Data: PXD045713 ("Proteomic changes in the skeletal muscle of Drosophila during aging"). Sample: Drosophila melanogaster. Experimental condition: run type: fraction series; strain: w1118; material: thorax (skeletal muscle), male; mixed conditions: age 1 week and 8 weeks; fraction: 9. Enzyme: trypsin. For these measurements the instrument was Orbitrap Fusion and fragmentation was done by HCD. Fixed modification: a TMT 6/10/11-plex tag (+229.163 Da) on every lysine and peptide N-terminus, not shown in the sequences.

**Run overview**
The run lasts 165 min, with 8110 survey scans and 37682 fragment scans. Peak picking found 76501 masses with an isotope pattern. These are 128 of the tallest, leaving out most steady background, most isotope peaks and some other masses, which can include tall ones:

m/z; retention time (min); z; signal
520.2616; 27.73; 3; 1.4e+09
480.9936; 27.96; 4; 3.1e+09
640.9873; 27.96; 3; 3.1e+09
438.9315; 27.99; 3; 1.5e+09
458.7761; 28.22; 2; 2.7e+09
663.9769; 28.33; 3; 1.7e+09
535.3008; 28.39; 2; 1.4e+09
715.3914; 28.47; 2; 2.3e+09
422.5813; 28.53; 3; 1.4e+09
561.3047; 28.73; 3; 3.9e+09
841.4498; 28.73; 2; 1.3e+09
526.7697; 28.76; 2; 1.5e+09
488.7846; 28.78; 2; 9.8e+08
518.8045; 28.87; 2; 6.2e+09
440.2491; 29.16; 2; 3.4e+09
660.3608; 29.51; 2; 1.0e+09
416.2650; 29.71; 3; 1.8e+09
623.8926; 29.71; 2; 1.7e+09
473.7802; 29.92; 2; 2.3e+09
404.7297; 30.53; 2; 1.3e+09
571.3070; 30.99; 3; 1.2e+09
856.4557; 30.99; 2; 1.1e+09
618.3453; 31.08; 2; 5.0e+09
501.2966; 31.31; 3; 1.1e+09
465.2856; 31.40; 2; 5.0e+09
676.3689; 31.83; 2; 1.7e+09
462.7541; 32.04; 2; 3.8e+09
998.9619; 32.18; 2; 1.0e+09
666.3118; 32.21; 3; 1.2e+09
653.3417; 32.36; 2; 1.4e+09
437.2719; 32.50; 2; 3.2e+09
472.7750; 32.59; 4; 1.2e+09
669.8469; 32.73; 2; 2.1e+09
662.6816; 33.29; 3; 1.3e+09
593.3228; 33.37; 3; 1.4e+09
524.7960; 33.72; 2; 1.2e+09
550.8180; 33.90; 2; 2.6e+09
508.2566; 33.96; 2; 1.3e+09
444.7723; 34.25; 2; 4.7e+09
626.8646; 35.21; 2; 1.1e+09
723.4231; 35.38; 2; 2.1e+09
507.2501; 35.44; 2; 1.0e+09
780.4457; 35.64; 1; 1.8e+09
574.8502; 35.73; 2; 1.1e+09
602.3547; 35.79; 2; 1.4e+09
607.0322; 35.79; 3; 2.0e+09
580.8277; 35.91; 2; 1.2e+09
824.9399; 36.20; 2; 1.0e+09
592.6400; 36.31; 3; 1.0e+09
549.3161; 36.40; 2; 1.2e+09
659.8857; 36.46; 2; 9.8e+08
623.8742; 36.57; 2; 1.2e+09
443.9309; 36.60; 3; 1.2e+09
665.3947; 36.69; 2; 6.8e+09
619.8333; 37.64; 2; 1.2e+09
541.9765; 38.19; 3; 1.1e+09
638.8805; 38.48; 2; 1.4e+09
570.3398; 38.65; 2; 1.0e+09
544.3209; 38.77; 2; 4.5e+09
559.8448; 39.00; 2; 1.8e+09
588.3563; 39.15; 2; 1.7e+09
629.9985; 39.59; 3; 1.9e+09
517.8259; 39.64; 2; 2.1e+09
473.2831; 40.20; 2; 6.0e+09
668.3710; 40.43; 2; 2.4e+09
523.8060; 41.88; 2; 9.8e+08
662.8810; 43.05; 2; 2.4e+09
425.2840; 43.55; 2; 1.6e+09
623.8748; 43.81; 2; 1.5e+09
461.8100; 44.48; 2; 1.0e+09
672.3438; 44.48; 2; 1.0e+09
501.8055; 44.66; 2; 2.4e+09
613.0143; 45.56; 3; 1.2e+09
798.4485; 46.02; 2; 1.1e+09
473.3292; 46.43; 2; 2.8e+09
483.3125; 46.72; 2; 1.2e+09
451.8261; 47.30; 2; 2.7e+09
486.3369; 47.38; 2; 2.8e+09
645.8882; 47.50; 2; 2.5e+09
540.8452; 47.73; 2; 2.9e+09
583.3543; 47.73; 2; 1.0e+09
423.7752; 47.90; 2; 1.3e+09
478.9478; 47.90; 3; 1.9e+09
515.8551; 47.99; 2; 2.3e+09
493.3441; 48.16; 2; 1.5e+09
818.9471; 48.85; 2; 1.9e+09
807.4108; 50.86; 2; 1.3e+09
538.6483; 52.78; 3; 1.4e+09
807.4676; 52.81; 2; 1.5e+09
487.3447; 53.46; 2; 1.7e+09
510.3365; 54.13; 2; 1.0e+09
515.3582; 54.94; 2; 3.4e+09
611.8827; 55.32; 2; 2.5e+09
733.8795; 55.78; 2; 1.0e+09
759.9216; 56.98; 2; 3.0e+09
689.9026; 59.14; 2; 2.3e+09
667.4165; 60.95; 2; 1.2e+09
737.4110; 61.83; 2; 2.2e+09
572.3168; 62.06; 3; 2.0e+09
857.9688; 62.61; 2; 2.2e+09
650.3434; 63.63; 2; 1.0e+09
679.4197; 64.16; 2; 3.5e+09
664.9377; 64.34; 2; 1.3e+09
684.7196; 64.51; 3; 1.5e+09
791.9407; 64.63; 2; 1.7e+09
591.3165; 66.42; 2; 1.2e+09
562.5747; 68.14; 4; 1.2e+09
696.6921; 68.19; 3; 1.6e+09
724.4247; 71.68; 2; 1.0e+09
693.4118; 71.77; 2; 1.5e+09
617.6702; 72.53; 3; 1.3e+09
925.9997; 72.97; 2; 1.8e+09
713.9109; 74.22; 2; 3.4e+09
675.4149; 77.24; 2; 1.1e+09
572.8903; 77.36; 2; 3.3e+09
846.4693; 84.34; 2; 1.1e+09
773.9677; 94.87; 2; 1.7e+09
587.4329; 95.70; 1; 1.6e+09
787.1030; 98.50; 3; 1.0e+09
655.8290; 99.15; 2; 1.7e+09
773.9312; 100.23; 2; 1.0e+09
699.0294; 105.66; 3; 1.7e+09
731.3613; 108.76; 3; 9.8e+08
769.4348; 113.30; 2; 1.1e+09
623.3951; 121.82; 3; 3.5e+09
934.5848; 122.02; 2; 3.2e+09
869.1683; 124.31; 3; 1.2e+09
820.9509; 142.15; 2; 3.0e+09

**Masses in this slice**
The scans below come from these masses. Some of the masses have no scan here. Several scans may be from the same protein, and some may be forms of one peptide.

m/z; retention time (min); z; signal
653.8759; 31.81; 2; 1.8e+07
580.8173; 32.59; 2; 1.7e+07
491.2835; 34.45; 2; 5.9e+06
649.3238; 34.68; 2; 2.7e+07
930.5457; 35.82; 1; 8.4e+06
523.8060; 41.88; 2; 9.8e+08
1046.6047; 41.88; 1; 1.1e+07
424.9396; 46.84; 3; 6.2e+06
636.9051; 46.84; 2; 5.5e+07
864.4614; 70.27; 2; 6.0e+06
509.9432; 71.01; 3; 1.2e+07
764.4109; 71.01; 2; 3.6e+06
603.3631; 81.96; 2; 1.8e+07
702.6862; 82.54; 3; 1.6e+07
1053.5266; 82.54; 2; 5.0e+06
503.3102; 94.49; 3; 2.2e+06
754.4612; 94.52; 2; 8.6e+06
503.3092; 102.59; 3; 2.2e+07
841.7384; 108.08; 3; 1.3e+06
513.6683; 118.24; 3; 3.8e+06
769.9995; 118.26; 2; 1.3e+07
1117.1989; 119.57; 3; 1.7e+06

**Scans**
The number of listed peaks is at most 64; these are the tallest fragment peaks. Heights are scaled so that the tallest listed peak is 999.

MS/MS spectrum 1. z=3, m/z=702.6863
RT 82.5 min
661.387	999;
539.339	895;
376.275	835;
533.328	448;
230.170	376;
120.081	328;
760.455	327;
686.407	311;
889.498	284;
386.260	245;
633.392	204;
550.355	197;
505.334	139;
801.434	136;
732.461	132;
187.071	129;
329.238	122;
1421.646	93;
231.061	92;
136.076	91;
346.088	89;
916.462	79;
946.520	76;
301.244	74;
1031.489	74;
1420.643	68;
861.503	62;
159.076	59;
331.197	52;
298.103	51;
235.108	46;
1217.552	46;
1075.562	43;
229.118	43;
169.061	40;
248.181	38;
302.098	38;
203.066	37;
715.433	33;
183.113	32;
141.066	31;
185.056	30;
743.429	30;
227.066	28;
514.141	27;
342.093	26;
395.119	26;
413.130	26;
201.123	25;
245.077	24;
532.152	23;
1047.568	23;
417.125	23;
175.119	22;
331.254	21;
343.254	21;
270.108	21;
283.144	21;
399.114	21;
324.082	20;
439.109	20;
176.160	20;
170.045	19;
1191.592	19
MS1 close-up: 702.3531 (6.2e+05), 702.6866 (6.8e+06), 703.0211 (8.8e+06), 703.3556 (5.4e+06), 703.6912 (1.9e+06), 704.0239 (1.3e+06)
Proposed peptides:
  VGFQVEGEDDDFYK, firm, 99%
From: Protein lap4 (scrib, Q7KRY7)
Identified fragments:
F immonium 120.08
Y immonium 136.08
internal-EG-CO 159.08
internal-EG-H2O 169.06
internal-EG 187.07
internal-VE-CO 201.12
internal-DD-CO 203.07
internal-ED-H2O 227.07
internal-VE 229.12
cleaved tag 230.17
internal-DD 231.06
internal-ED 245.08
a1 301.24
internal-GED 302.10
b1 329.24
internal-DDD 346.09
y1 376.28
b2 386.26
internal-GEDD 417.13
a3 505.33
b3 533.33
y2 539.34
a4 633.39
b4 661.39
y3 686.41
a5 732.46
b5-NH3 743.43
b5 760.46
y4 801.43
a6 861.50
b6 889.50
y5 916.46
b7 946.52
y6 1031.49
a8 1047.57
b8 1075.56
y8 1217.55
b11 1420.64
b11 M+1 1421.65

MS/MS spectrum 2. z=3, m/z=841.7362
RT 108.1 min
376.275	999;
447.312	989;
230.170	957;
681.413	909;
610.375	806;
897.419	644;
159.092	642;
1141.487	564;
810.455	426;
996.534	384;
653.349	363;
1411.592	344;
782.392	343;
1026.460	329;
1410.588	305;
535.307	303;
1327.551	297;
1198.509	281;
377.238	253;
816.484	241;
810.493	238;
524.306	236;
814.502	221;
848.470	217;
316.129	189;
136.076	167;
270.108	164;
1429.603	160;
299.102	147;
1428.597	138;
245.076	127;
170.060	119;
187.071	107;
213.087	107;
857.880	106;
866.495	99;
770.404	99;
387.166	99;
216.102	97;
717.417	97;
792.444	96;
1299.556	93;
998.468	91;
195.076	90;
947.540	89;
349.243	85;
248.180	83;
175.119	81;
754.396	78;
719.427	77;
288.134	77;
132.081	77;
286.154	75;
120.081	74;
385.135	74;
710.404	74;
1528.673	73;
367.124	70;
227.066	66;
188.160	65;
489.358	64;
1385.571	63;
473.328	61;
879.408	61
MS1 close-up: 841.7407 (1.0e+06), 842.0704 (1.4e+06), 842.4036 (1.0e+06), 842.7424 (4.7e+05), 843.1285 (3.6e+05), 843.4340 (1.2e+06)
Proposed peptides:
  FFEEDEDGETVWEAYAK, firm, 99%
From: Nuclear factor NF-kappa-B p110 subunit (Rel, Q94527)
Identified fragments:
F immonium 120.08
Y immonium 136.08
W immonium 159.09
internal-GE 187.07
internal-ED-H2O 227.07
cleaved tag 230.17
internal-ED 245.08
internal-VW 286.15
internal-WE-CO 288.13
internal-WE 316.13
a1 349.24
y1 376.28
b1 377.24
internal-WEA 387.17
y2 447.31
b2 524.31
y3 610.38
b3 653.35
y4 681.41
a4 754.40
b4 782.39
y5-H2O 792.44
y5 810.46
b5-H2O 879.41
b5 897.42
y6 996.53
a6 998.47
b6 1026.46
b7 1141.49
b8 1198.51
a9 1299.56
b9 1327.55
b10-H2O 1410.59
b10-H2O M+1 1411.59
b10 1428.60
b10 M+1 1429.60

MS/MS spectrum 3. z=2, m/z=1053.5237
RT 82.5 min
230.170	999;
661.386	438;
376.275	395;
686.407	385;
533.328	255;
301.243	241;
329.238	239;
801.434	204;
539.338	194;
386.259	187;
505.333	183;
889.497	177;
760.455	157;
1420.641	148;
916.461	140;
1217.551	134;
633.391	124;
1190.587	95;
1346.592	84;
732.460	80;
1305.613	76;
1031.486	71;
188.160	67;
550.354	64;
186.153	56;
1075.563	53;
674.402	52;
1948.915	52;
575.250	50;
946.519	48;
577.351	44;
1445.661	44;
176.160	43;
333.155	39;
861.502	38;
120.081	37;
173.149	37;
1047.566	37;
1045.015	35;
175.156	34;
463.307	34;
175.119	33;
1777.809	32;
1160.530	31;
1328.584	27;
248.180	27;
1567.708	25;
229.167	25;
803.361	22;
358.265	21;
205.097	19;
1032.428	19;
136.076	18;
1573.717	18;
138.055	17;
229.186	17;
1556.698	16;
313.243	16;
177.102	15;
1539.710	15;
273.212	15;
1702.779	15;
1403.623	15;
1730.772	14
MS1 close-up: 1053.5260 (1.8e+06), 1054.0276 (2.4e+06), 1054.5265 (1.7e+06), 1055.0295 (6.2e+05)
The same neutral mass as scan 1, at another charge and at about the same time. The peaks in common include scan 1's b11, y1, y2, y3, y4, y5, y6 and y8.
Proposed peptides:
  VGFQVEGEDDDFYK, firm, 99%
From: Protein lap4 (scrib, Q7KRY7)
Identified fragments:
F immonium 120.08
Y immonium 136.08
internal-GF-CO 177.10
internal-GF 205.10
cleaved tag 230.17
a1 301.24
b1 329.24
internal-GFQ 333.16
a2 358.27
y1 376.28
b2 386.26
a3 505.33
b3 533.33
y2 539.34
a4 633.39
b4 661.39
y3 686.41
a5 732.46
b5 760.46
y4 801.43
a6 861.50
b6 889.50
y5 916.46
b7 946.52
y6 1031.49
precursor-NH3^2 1045.02
a8 1047.57
b8 1075.56
y7 1160.53
b9 1190.59
y8 1217.55
b10 1305.61
y9-H2O 1328.58
y9 1346.59
b11-NH3 1403.62
b11 1420.64
y10 1445.66
a12 1539.71
y11-NH3 1556.70
b12 1567.71
y11 1573.72
y12-H2O 1702.78
b13 1730.77
y13 1777.81

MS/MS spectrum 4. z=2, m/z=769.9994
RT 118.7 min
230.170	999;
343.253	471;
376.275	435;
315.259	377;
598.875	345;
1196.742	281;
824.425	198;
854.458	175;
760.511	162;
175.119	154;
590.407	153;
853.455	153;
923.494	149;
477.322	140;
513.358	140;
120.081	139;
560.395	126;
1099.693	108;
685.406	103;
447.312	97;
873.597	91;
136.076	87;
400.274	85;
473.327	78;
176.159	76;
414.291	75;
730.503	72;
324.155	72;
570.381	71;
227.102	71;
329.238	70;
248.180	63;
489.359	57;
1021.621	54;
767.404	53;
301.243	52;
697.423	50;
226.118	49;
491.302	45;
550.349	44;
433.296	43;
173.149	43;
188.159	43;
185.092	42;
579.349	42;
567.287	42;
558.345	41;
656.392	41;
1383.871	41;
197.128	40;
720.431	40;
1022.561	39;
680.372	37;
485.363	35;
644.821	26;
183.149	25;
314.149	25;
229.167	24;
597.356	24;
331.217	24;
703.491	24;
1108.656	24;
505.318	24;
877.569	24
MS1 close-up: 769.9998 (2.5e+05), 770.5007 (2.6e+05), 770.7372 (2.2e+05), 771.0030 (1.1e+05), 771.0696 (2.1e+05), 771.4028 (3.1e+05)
Proposed peptides:
  LPPELGLLTK, firm, 99%
From: Protein lap4 (scrib, Q7KRY7)
Identified fragments:
cleaved tag 230.17
a1 315.26
internal-PPE 324.16
b1 343.25
y1 376.28
y2 477.32
y8^2 550.35
y3 590.41
y9^2 598.88
y4 703.49
y5 760.51
y6 873.60
y8 1099.69
y9 1196.74

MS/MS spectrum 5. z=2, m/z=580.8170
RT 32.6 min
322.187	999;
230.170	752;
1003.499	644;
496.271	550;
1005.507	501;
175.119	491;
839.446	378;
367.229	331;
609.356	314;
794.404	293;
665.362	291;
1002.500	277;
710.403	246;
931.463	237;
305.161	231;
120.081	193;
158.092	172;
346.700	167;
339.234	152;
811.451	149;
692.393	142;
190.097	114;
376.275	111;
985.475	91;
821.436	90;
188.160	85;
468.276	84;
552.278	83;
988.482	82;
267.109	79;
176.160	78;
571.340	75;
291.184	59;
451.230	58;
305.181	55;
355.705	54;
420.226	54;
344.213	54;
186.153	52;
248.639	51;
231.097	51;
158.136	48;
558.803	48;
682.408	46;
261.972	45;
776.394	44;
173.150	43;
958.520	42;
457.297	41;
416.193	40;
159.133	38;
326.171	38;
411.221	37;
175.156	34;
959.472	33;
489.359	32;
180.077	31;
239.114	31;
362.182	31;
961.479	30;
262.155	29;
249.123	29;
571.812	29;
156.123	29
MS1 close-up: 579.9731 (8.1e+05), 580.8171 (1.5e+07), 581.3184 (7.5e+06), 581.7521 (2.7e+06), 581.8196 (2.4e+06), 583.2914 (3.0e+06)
Proposed peptides:
  HELTEFR, firm, 99%
From: Clathrin heavy chain (Chc, P29742)
Identified fragments:
F immonium 120.08
y1-NH3 158.09
y1 175.12
cleaved tag 230.17
internal-TE 231.10
y2-NH3 305.16
y2 322.19
a1 339.23
b4-H2O^2 346.70
b4^2 355.71
b1 367.23
b5-H2O^2 411.22
b5^2 420.23
y3 451.23
a2 468.28
b2 496.27
y4 552.28
precursor-H2O^2 571.81
b3 609.36
y5 665.36
a4 682.41
b4-H2O 692.39
b4 710.40
y6-H2O 776.39
y6 794.40
a5 811.45
b5-H2O 821.44
b5 839.45

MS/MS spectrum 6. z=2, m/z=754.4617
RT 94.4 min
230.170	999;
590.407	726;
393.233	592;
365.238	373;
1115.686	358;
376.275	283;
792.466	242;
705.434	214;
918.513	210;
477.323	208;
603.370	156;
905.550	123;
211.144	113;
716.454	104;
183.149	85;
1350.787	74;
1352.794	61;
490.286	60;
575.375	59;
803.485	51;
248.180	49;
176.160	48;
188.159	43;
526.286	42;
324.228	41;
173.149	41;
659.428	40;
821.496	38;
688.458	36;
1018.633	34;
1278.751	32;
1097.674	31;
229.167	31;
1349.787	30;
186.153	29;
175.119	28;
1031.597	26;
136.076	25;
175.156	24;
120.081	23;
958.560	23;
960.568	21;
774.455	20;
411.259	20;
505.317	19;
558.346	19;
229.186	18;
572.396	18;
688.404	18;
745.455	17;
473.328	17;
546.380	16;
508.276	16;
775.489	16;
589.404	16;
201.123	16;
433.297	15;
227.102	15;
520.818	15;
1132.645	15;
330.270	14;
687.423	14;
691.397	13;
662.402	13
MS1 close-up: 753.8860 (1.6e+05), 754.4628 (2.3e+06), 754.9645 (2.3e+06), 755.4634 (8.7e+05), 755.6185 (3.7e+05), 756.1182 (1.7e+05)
Proposed peptides:
  YPLLSDLTK, firm, 99%
From: Thioredoxin-dependent peroxide reductase, mitochondrial (Prx3, Q9VEJ0)
Identified fragments:
Y immonium 136.08
internal-PL-CO 183.15
internal-LS 201.12
internal-PL 211.14
cleaved tag 230.17
internal-PLL 324.23
a1 365.24
y1 376.28
b1 393.23
internal-PLLS 411.26
y2 477.32
b2 490.29
internal-PLLSD 526.29
y8^2 558.35
y3-H2O 572.40
a3 575.38
y3 590.41
b3 603.37
y4-H2O 687.42
y4-NH3 688.40
a4 688.46
y4 705.43
b4 716.45
precursor-H2O^2 745.46
y5-H2O 774.46
a5 775.49
y5 792.47
b5 803.49
y6 905.55
b6 918.51
y7 1018.63
b7 1031.60
y8-H2O 1097.67
y8 1115.69
b8 1132.65

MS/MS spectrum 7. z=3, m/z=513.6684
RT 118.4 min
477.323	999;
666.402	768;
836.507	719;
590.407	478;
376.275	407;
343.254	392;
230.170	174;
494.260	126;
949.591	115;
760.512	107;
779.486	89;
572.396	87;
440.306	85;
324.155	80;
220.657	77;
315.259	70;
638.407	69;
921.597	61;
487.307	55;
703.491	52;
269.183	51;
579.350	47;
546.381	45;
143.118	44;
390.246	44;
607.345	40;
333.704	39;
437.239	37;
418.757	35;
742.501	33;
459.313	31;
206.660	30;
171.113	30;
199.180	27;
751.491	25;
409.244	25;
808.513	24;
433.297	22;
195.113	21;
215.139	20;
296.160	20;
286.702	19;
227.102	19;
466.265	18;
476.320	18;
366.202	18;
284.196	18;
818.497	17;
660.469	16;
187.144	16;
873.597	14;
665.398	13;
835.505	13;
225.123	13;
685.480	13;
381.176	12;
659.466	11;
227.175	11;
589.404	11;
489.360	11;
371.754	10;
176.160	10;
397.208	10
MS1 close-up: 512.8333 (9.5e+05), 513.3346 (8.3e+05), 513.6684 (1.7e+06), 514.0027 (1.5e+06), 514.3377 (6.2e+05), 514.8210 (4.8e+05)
The same neutral mass as scan 4, in a different charge state and at about the same time. Recurring here: that scan's b1, y1, y2, y3, y4, y5 and y6.
Proposed peptides:
  LPPELGLLTK, firm, 99%
From: Protein lap4 (scrib, Q7KRY7)
Identified fragments:
internal-LG-CO 143.12
internal-LG 171.11
internal-LT-CO 187.14
internal-PP 195.11
internal-LL-CO 199.18
internal-LT 215.14
internal-PE 227.10
internal-LL 227.18
cleaved tag 230.17
internal-LGL 284.20
y3-H2O^2 286.70
a1 315.26
internal-PPE 324.16
b1 343.25
y5-H2O^2 371.75
y1 376.28
internal-PELG 397.21
internal-PPEL 437.24
b2 440.31
y2-H2O 459.31
y2 477.32
internal-PPELG 494.26
y3-H2O 572.40
y3 590.41
internal-PPELGL 607.35
a4 638.41
b4 666.40
y4-H2O 685.48
y4 703.49
y5-H2O 742.50
a5 751.49
y5 760.51
b5 779.49
a6 808.51
b6-H2O 818.50
b6 836.51
y6 873.60
a7 921.60
b7 949.59

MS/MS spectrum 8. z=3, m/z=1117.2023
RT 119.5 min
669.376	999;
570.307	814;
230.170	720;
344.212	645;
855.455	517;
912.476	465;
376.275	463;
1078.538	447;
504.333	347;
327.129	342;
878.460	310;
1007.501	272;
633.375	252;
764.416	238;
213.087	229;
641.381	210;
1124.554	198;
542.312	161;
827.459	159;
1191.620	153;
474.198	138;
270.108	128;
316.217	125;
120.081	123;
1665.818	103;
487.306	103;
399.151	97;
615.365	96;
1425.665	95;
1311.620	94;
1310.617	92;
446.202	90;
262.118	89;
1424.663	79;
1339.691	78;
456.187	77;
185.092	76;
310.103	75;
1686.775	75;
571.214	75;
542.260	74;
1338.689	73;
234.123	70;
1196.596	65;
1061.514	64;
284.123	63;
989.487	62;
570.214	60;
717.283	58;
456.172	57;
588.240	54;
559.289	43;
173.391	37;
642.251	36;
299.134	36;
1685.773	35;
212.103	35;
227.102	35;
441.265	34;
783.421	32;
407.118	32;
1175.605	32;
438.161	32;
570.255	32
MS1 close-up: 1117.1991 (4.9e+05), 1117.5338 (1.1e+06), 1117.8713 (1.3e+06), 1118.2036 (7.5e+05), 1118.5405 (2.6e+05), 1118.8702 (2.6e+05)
Proposed peptides:
  NPEVWGPDADNFNPDNFLAENMEQK, firm, 99%
From: Probable cytochrome P450 313a1 (Cyp313a1, Q9VFJ0)
Identified fragments:
F immonium 120.08
internal-PD-CO 185.09
internal-NP 212.10
internal-PD 213.09
internal-PE 227.10
cleaved tag 230.17
internal-NF-CO 234.12
internal-NF 262.12
internal-GPD 270.11
internal-PDA 284.12
a1 316.22
internal-NPD 327.13
b1 344.21
y1 376.28
internal-PDAD 399.15
b2 441.27
internal-WGPD 456.19
internal-FNPD 474.20
y2-NH3 487.31
y2 504.33
a3 542.31
b3 570.31
y3-H2O 615.37
y3 633.38
a4 641.38
b4 669.38
y4 764.42
a5 827.46
b5 855.46
y5 878.46
b6 912.48
y6-H2O 989.49
y6 1007.50
y7-NH3 1061.51
y7 1078.54
b8 1124.55
y8 1191.62
b10 1310.62
b10 M+1 1311.62
y9 1338.69
y9 M+1 1339.69
b11 1424.66
b11 M+1 1425.67
b13 1685.77

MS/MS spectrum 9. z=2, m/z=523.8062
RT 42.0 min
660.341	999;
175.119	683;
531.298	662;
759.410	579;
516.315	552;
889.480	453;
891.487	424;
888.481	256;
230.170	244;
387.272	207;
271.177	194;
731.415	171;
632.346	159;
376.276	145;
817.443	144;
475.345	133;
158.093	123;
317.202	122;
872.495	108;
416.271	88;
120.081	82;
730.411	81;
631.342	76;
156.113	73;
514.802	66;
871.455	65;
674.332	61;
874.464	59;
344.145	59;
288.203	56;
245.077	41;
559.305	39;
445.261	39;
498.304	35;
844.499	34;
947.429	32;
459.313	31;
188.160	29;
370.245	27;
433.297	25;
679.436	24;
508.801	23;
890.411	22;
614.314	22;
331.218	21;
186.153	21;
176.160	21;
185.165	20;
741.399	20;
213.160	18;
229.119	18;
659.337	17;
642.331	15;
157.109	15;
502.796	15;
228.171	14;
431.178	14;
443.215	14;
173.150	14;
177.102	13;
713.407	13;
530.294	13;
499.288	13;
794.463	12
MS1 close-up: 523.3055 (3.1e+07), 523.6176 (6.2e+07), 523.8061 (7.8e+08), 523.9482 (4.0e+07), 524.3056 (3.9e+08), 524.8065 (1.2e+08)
Proposed peptides:
  SVDEVLR, firm, 99%
From: Thioredoxin-dependent peroxide reductase, mitochondrial (Prx3, Q9VEJ0)
Identified fragments:
y1-H2O 157.11
y1-NH3 158.09
y1 175.12
internal-VL-CO 185.17
internal-VL 213.16
internal-EV 229.12
cleaved tag 230.17
internal-DE 245.08
y2-NH3 271.18
y2 288.20
b1 317.20
internal-VDE 344.15
y3-NH3 370.25
y3 387.27
b2 416.27
internal-VDEV 443.22
y4-H2O 498.30
y4-NH3 499.29
precursor-H2O^2 514.80
y4 516.32
b3 531.30
y5-NH3 614.31
y5 631.34
a4 632.35
b4-H2O 642.33
b4 660.34
y6 730.41
a5 731.42
b5-H2O 741.40
b5 759.41
a6 844.50
b6 872.50

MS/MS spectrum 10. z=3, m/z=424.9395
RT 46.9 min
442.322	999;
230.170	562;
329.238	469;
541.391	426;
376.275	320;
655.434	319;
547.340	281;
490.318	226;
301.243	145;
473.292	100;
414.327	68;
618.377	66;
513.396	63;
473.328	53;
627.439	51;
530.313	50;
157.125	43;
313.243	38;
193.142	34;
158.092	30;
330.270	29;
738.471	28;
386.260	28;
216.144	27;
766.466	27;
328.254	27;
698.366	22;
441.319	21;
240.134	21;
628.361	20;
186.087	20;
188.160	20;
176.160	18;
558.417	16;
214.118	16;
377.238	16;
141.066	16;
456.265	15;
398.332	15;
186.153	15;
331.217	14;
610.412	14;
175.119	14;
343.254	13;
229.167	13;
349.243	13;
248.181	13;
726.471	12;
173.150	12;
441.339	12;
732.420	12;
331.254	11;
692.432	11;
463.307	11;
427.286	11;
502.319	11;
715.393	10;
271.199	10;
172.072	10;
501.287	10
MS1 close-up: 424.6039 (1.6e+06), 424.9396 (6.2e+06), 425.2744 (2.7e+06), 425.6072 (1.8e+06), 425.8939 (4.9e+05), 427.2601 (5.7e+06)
Proposed peptides:
  VLVNAGNK, firm, 99%
From: Very long chain fatty acid elongase 7 (Elovl7, Q9VHX7)
Identified fragments:
internal-NA-CO 158.09
internal-GN 172.07
internal-NA 186.09
internal-VN 214.12
cleaved tag 230.17
a1 301.24
b1 329.24
y1 376.28
a2 414.33
b2 442.32
y2-NH3 473.29
y2 490.32
a3 513.40
y3-NH3 530.31
b3 541.39
y3 547.34
y4 618.38
a4 627.44
b4 655.43
y5-NH3 715.39
b5 726.47
y5 732.42
b6-NH3 766.47

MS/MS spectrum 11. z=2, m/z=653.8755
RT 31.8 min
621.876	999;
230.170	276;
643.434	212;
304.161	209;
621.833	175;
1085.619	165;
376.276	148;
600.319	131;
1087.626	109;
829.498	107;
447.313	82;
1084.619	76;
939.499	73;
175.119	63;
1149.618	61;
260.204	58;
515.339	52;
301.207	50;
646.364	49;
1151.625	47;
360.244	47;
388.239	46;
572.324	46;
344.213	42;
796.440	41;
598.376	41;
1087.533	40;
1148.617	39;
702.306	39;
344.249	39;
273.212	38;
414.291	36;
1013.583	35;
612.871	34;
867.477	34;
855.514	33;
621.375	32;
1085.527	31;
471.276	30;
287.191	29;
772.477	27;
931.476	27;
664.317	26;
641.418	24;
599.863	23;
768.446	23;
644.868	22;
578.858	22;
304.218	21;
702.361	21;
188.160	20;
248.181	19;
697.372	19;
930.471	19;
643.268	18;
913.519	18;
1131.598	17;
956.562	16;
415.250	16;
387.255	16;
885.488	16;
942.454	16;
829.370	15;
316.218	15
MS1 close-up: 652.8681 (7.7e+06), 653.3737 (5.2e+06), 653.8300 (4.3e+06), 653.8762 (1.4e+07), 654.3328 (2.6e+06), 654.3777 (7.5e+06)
Proposed peptides:
  GTM(ox)EPVAK, firm, 99%
From: Heat shock 70 kDa protein cognate 1 (Hsc70-1, P29843)
Identified fragments:
cleaved tag 230.17
b1 287.19
a2 360.24
y1 376.28
b2 388.24
y2 447.31
b3-CH4SO 471.28
b4-CH4SO 600.32
precursor-CH4SO^2 621.88
y4 643.43
precursor-H2O^2 644.87
b4 664.32
b5-CH4SO 697.37
y5 772.48
b6-CH4SO 796.44
y6-CH4SO 855.51
b7-CH4SO 867.48
b7 931.48
y7-CH4SO 956.56

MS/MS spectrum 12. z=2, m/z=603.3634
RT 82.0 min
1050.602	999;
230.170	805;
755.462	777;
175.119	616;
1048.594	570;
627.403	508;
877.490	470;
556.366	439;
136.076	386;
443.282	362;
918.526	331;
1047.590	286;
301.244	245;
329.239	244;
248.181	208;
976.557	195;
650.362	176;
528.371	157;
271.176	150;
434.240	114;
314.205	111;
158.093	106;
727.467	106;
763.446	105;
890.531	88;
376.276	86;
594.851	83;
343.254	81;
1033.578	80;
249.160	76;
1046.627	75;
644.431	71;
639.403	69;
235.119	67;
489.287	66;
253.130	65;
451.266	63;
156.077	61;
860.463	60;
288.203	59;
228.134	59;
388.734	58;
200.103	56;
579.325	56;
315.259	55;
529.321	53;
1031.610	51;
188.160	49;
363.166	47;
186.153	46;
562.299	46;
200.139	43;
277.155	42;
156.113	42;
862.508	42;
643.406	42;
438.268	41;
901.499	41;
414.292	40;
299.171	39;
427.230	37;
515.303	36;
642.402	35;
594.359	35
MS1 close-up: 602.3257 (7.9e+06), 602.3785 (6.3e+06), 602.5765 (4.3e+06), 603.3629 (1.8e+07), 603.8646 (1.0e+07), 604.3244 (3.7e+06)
Proposed peptides:
  VNIAQYLR, firm, 99%
From: RE12806p (SmydA-3, Q9VKN9)
Identified fragments:
Y immonium 136.08
y1-NH3 158.09
y1 175.12
internal-AQ 200.10
internal-NI-CO 200.14
internal-NI 228.13
cleaved tag 230.17
internal-YL-CO 249.16
y2-NH3 271.18
internal-YL 277.16
y2 288.20
internal-NIA 299.17
a1 301.24
b1 329.24
internal-AQY 363.17
internal-NIAQ 427.23
y3-NH3 434.24
b2 443.28
y3 451.27
a3 528.37
b3 556.37
y4-NH3 562.30
y4 579.33
precursor-H2O^2 594.36
precursor-NH3^2 594.85
b4 627.40
y5 650.36
a5 727.47
b5 755.46
y6 763.45
y7-NH3 860.46
y7 877.49
a6 890.53
b6-NH3 901.50
b6 918.53
b7 1031.61

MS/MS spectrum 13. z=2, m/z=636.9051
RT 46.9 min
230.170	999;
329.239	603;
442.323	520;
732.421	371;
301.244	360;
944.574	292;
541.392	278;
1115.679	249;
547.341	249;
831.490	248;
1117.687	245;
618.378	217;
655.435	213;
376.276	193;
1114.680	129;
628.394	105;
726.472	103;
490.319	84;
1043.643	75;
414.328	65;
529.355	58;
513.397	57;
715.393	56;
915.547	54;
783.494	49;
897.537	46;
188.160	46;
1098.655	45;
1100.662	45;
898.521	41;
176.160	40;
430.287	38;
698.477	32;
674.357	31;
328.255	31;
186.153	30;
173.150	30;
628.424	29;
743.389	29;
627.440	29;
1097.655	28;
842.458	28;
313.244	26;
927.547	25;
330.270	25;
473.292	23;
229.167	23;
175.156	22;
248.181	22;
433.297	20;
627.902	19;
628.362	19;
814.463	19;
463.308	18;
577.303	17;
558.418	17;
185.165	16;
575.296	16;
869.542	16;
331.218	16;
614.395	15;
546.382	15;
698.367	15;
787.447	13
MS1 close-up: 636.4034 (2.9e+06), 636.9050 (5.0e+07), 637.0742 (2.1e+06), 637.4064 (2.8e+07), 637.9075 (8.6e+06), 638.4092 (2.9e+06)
The same neutral mass as scan 10, in a different charge state and at about the same time. Shared peaks include scan 10's b3, b4, b5, y1, y2, y3, y4 and y5.
Proposed peptides:
  VLVNAGNK, firm, 99%
From: Very long chain fatty acid elongase 7 (Elovl7, Q9VHX7)
Identified fragments:
cleaved tag 230.17
a1 301.24
b1 329.24
y1 376.28
a2 414.33
b2 442.32
y2-NH3 473.29
y2 490.32
a3 513.40
b3 541.39
y3 547.34
y4 618.38
a4 627.44
precursor-H2O^2 627.90
precursor-NH3^2 628.39
b4 655.44
a5 698.48
y5-NH3 715.39
b5 726.47
y5 732.42
b6 783.49
y6-NH3 814.46
y6 831.49
a7 869.54
b7 897.54
y7-NH3 927.55
y7 944.57

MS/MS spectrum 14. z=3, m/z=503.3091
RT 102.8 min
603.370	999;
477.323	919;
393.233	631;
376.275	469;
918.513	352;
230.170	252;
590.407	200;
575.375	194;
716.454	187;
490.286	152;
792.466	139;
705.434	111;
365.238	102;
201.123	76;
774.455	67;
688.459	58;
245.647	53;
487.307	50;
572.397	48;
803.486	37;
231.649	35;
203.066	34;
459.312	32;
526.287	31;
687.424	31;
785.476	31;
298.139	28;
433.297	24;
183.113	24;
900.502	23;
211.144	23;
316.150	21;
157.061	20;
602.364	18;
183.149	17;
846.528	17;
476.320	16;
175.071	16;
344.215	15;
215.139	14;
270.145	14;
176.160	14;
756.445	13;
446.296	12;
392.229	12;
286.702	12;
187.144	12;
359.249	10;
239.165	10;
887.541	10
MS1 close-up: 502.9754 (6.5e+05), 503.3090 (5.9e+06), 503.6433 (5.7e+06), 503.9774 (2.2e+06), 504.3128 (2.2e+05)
Same neutral mass as scan 6, in a different charge state, but 8 min later. The peaks in common include scan 6's b4, b5, b6, y1, y2, y3, y4 and y5.
Proposed peptides:
  YPLLSDLTK, firm, 99%
From: Thioredoxin-dependent peroxide reductase, mitochondrial (Prx3, Q9VEJ0)
Identified fragments:
internal-SD-CO 175.07
internal-LS-H2O 183.11
internal-PL-CO 183.15
internal-LT-CO 187.14
internal-LS 201.12
internal-SD 203.07
internal-PL 211.14
internal-LT 215.14
cleaved tag 230.17
y2^2 239.17
y3-H2O^2 286.70
internal-LSD-H2O 298.14
internal-LSD 316.15
y4-H2O^2 344.22
y1-NH3 359.25
a1 365.24
y1 376.28
b1 393.23
y2-H2O 459.31
y2 477.32
b2 490.29
internal-PLLSD 526.29
y3-H2O 572.40
a3 575.38
y3 590.41
b3 603.37
y4-H2O 687.42
a4 688.46
y4 705.43
b4 716.45
y5-H2O 774.46
b5-H2O 785.48
y5 792.47
b5 803.49
y6-H2O 887.54
b6-H2O 900.50
b6 918.51

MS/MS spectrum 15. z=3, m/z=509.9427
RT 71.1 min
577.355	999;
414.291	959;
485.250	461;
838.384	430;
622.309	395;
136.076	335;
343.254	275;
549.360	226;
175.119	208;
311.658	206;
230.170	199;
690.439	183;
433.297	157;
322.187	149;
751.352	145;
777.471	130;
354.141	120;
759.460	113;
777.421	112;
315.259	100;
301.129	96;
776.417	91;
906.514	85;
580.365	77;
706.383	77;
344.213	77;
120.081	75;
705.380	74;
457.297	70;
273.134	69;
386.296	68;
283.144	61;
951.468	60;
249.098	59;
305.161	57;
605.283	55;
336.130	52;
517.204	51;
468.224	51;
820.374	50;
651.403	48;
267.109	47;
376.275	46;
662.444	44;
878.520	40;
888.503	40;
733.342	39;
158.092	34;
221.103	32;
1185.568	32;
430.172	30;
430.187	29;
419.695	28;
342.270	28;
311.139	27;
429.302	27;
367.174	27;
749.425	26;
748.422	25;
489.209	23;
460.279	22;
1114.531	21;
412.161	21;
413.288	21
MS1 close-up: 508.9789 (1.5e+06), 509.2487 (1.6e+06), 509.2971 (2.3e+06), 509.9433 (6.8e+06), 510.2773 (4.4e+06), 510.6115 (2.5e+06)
Proposed peptides:
  IAYISEHYFR, firm, 99%
From: Sulfide:quinone oxidoreductase, mitochondrial (Sqor, Q9VZF6)
Identified fragments:
F immonium 120.08
Y immonium 136.08
y1-NH3 158.09
y1 175.12
cleaved tag 230.17
internal-EH-H2O 249.10
internal-EH 267.11
internal-HY-CO 273.13
internal-YF-CO 283.14
internal-HY 301.13
y2-NH3 305.16
internal-YF 311.14
y4^2 311.66
a1 315.26
y2 322.19
internal-SEH-H2O 336.13
b1 343.25
internal-SEH 354.14
y5-H2O^2 367.17
a2 386.30
internal-EHY-H2O 412.16
b2 414.29
y6^2 419.70
internal-EHY 430.17
y3-NH3 468.22
y3 485.25
internal-SEHY 517.20
a3 549.36
b3 577.36
y4-NH3 605.28
y4 622.31
a4 662.44
b4 690.44
y5-H2O 733.34
y5 751.35
b5-H2O 759.46
b5 777.47
y6-H2O 820.37
y6 838.38
a6 878.52
b6-H2O 888.50
b6 906.51
y7 951.47
y8 1114.53
y9 1185.57

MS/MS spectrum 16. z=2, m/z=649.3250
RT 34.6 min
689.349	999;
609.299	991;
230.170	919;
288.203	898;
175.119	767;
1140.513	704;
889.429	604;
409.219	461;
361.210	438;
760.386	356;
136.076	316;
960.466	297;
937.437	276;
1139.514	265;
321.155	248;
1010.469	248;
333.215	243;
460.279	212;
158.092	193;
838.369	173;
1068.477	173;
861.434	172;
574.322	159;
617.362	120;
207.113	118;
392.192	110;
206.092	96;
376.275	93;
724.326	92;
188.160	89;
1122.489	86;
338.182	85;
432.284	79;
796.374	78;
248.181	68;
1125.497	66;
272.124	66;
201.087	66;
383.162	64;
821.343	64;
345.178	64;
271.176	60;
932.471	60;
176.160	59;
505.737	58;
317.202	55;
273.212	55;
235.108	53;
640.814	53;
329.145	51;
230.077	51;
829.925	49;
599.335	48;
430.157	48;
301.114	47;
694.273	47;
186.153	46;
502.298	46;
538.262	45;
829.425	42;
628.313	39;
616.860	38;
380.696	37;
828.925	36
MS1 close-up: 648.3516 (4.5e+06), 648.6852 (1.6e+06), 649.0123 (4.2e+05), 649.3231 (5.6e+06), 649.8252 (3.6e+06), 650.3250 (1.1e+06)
Proposed peptides:
  MVNDAEAYR, firm, 99%
From: Heat shock 70 kDa protein cognate 1 (Hsc70-1, P29843)
Identified fragments:
Y immonium 136.08
y1-NH3 158.09
y1 175.12
internal-AE 201.09
internal-AY-CO 207.11
internal-ND 230.08
cleaved tag 230.17
internal-AY 235.11
internal-AEA 272.12
internal-NDA 301.11
y2-NH3 321.16
internal-VND 329.15
a1 333.22
y2 338.18
b1 361.21
y3-NH3 392.19
y3 409.22
internal-NDAE 430.16
a2 432.28
b2 460.28
y4 538.26
b3 574.32
y5 609.30
precursor-NH3^2 640.81
b4 689.35
y6 724.33
b5 760.39
y7-NH3 821.34
y7 838.37
a6 861.43
b6 889.43
a7 932.47
y8 937.44
b7 960.47

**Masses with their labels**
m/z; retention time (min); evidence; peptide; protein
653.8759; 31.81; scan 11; GTM(ox)EPVAK; Hsc70-1
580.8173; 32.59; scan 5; HELTEFR; Chc
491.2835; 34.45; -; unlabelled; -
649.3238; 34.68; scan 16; MVNDAEAYR; Hsc70-1
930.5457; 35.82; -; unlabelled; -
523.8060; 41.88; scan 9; SVDEVLR; Prx3
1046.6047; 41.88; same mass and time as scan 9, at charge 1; SVDEVLR; Prx3
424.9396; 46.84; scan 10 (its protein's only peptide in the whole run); VLVNAGNK; Elovl7 (rests on one peptide)
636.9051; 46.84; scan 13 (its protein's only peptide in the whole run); VLVNAGNK; Elovl7 (rests on one peptide)
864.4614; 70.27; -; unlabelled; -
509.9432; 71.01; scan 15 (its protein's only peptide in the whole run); IAYISEHYFR; Sqor (rests on one peptide)
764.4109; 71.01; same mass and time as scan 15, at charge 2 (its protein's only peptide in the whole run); IAYISEHYFR; Sqor (rests on one peptide)
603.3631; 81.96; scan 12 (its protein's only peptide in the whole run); VNIAQYLR; SmydA-3 (rests on one peptide)
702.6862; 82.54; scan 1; VGFQVEGEDDDFYK; scrib
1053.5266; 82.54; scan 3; VGFQVEGEDDDFYK; scrib
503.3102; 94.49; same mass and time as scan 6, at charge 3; YPLLSDLTK; Prx3
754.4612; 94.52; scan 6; YPLLSDLTK; Prx3
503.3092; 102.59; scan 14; YPLLSDLTK; Prx3
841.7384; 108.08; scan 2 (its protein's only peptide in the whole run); FFEEDEDGETVWEAYAK; Rel (rests on one peptide)
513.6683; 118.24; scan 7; LPPELGLLTK; scrib
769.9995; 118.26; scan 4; LPPELGLLTK; scrib
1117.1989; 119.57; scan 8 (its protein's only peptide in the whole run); NPEVWGPDADNFNPDNFLAENMEQK; Cyp313a1 (rests on one peptide)

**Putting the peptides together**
- Scans 1, 3, 4 and 7: 2 peptides of Protein lap4 (scrib, Q7KRY7). These scans cover residues 213-222 and 606-619 of its 1851 residues.
- Scans 6, 9 and 14: 2 peptides of Thioredoxin-dependent peroxide reductase, mitochondrial (Prx3, Q9VEJ0). These scans cover residues 135-143 and 185-191 of its 234 residues.
- Scans 11 and 16: 2 peptides of Heat shock 70 kDa protein cognate 1 (Hsc70-1, P29843). These scans cover residues 312-319 and 518-526 of its 641 residues.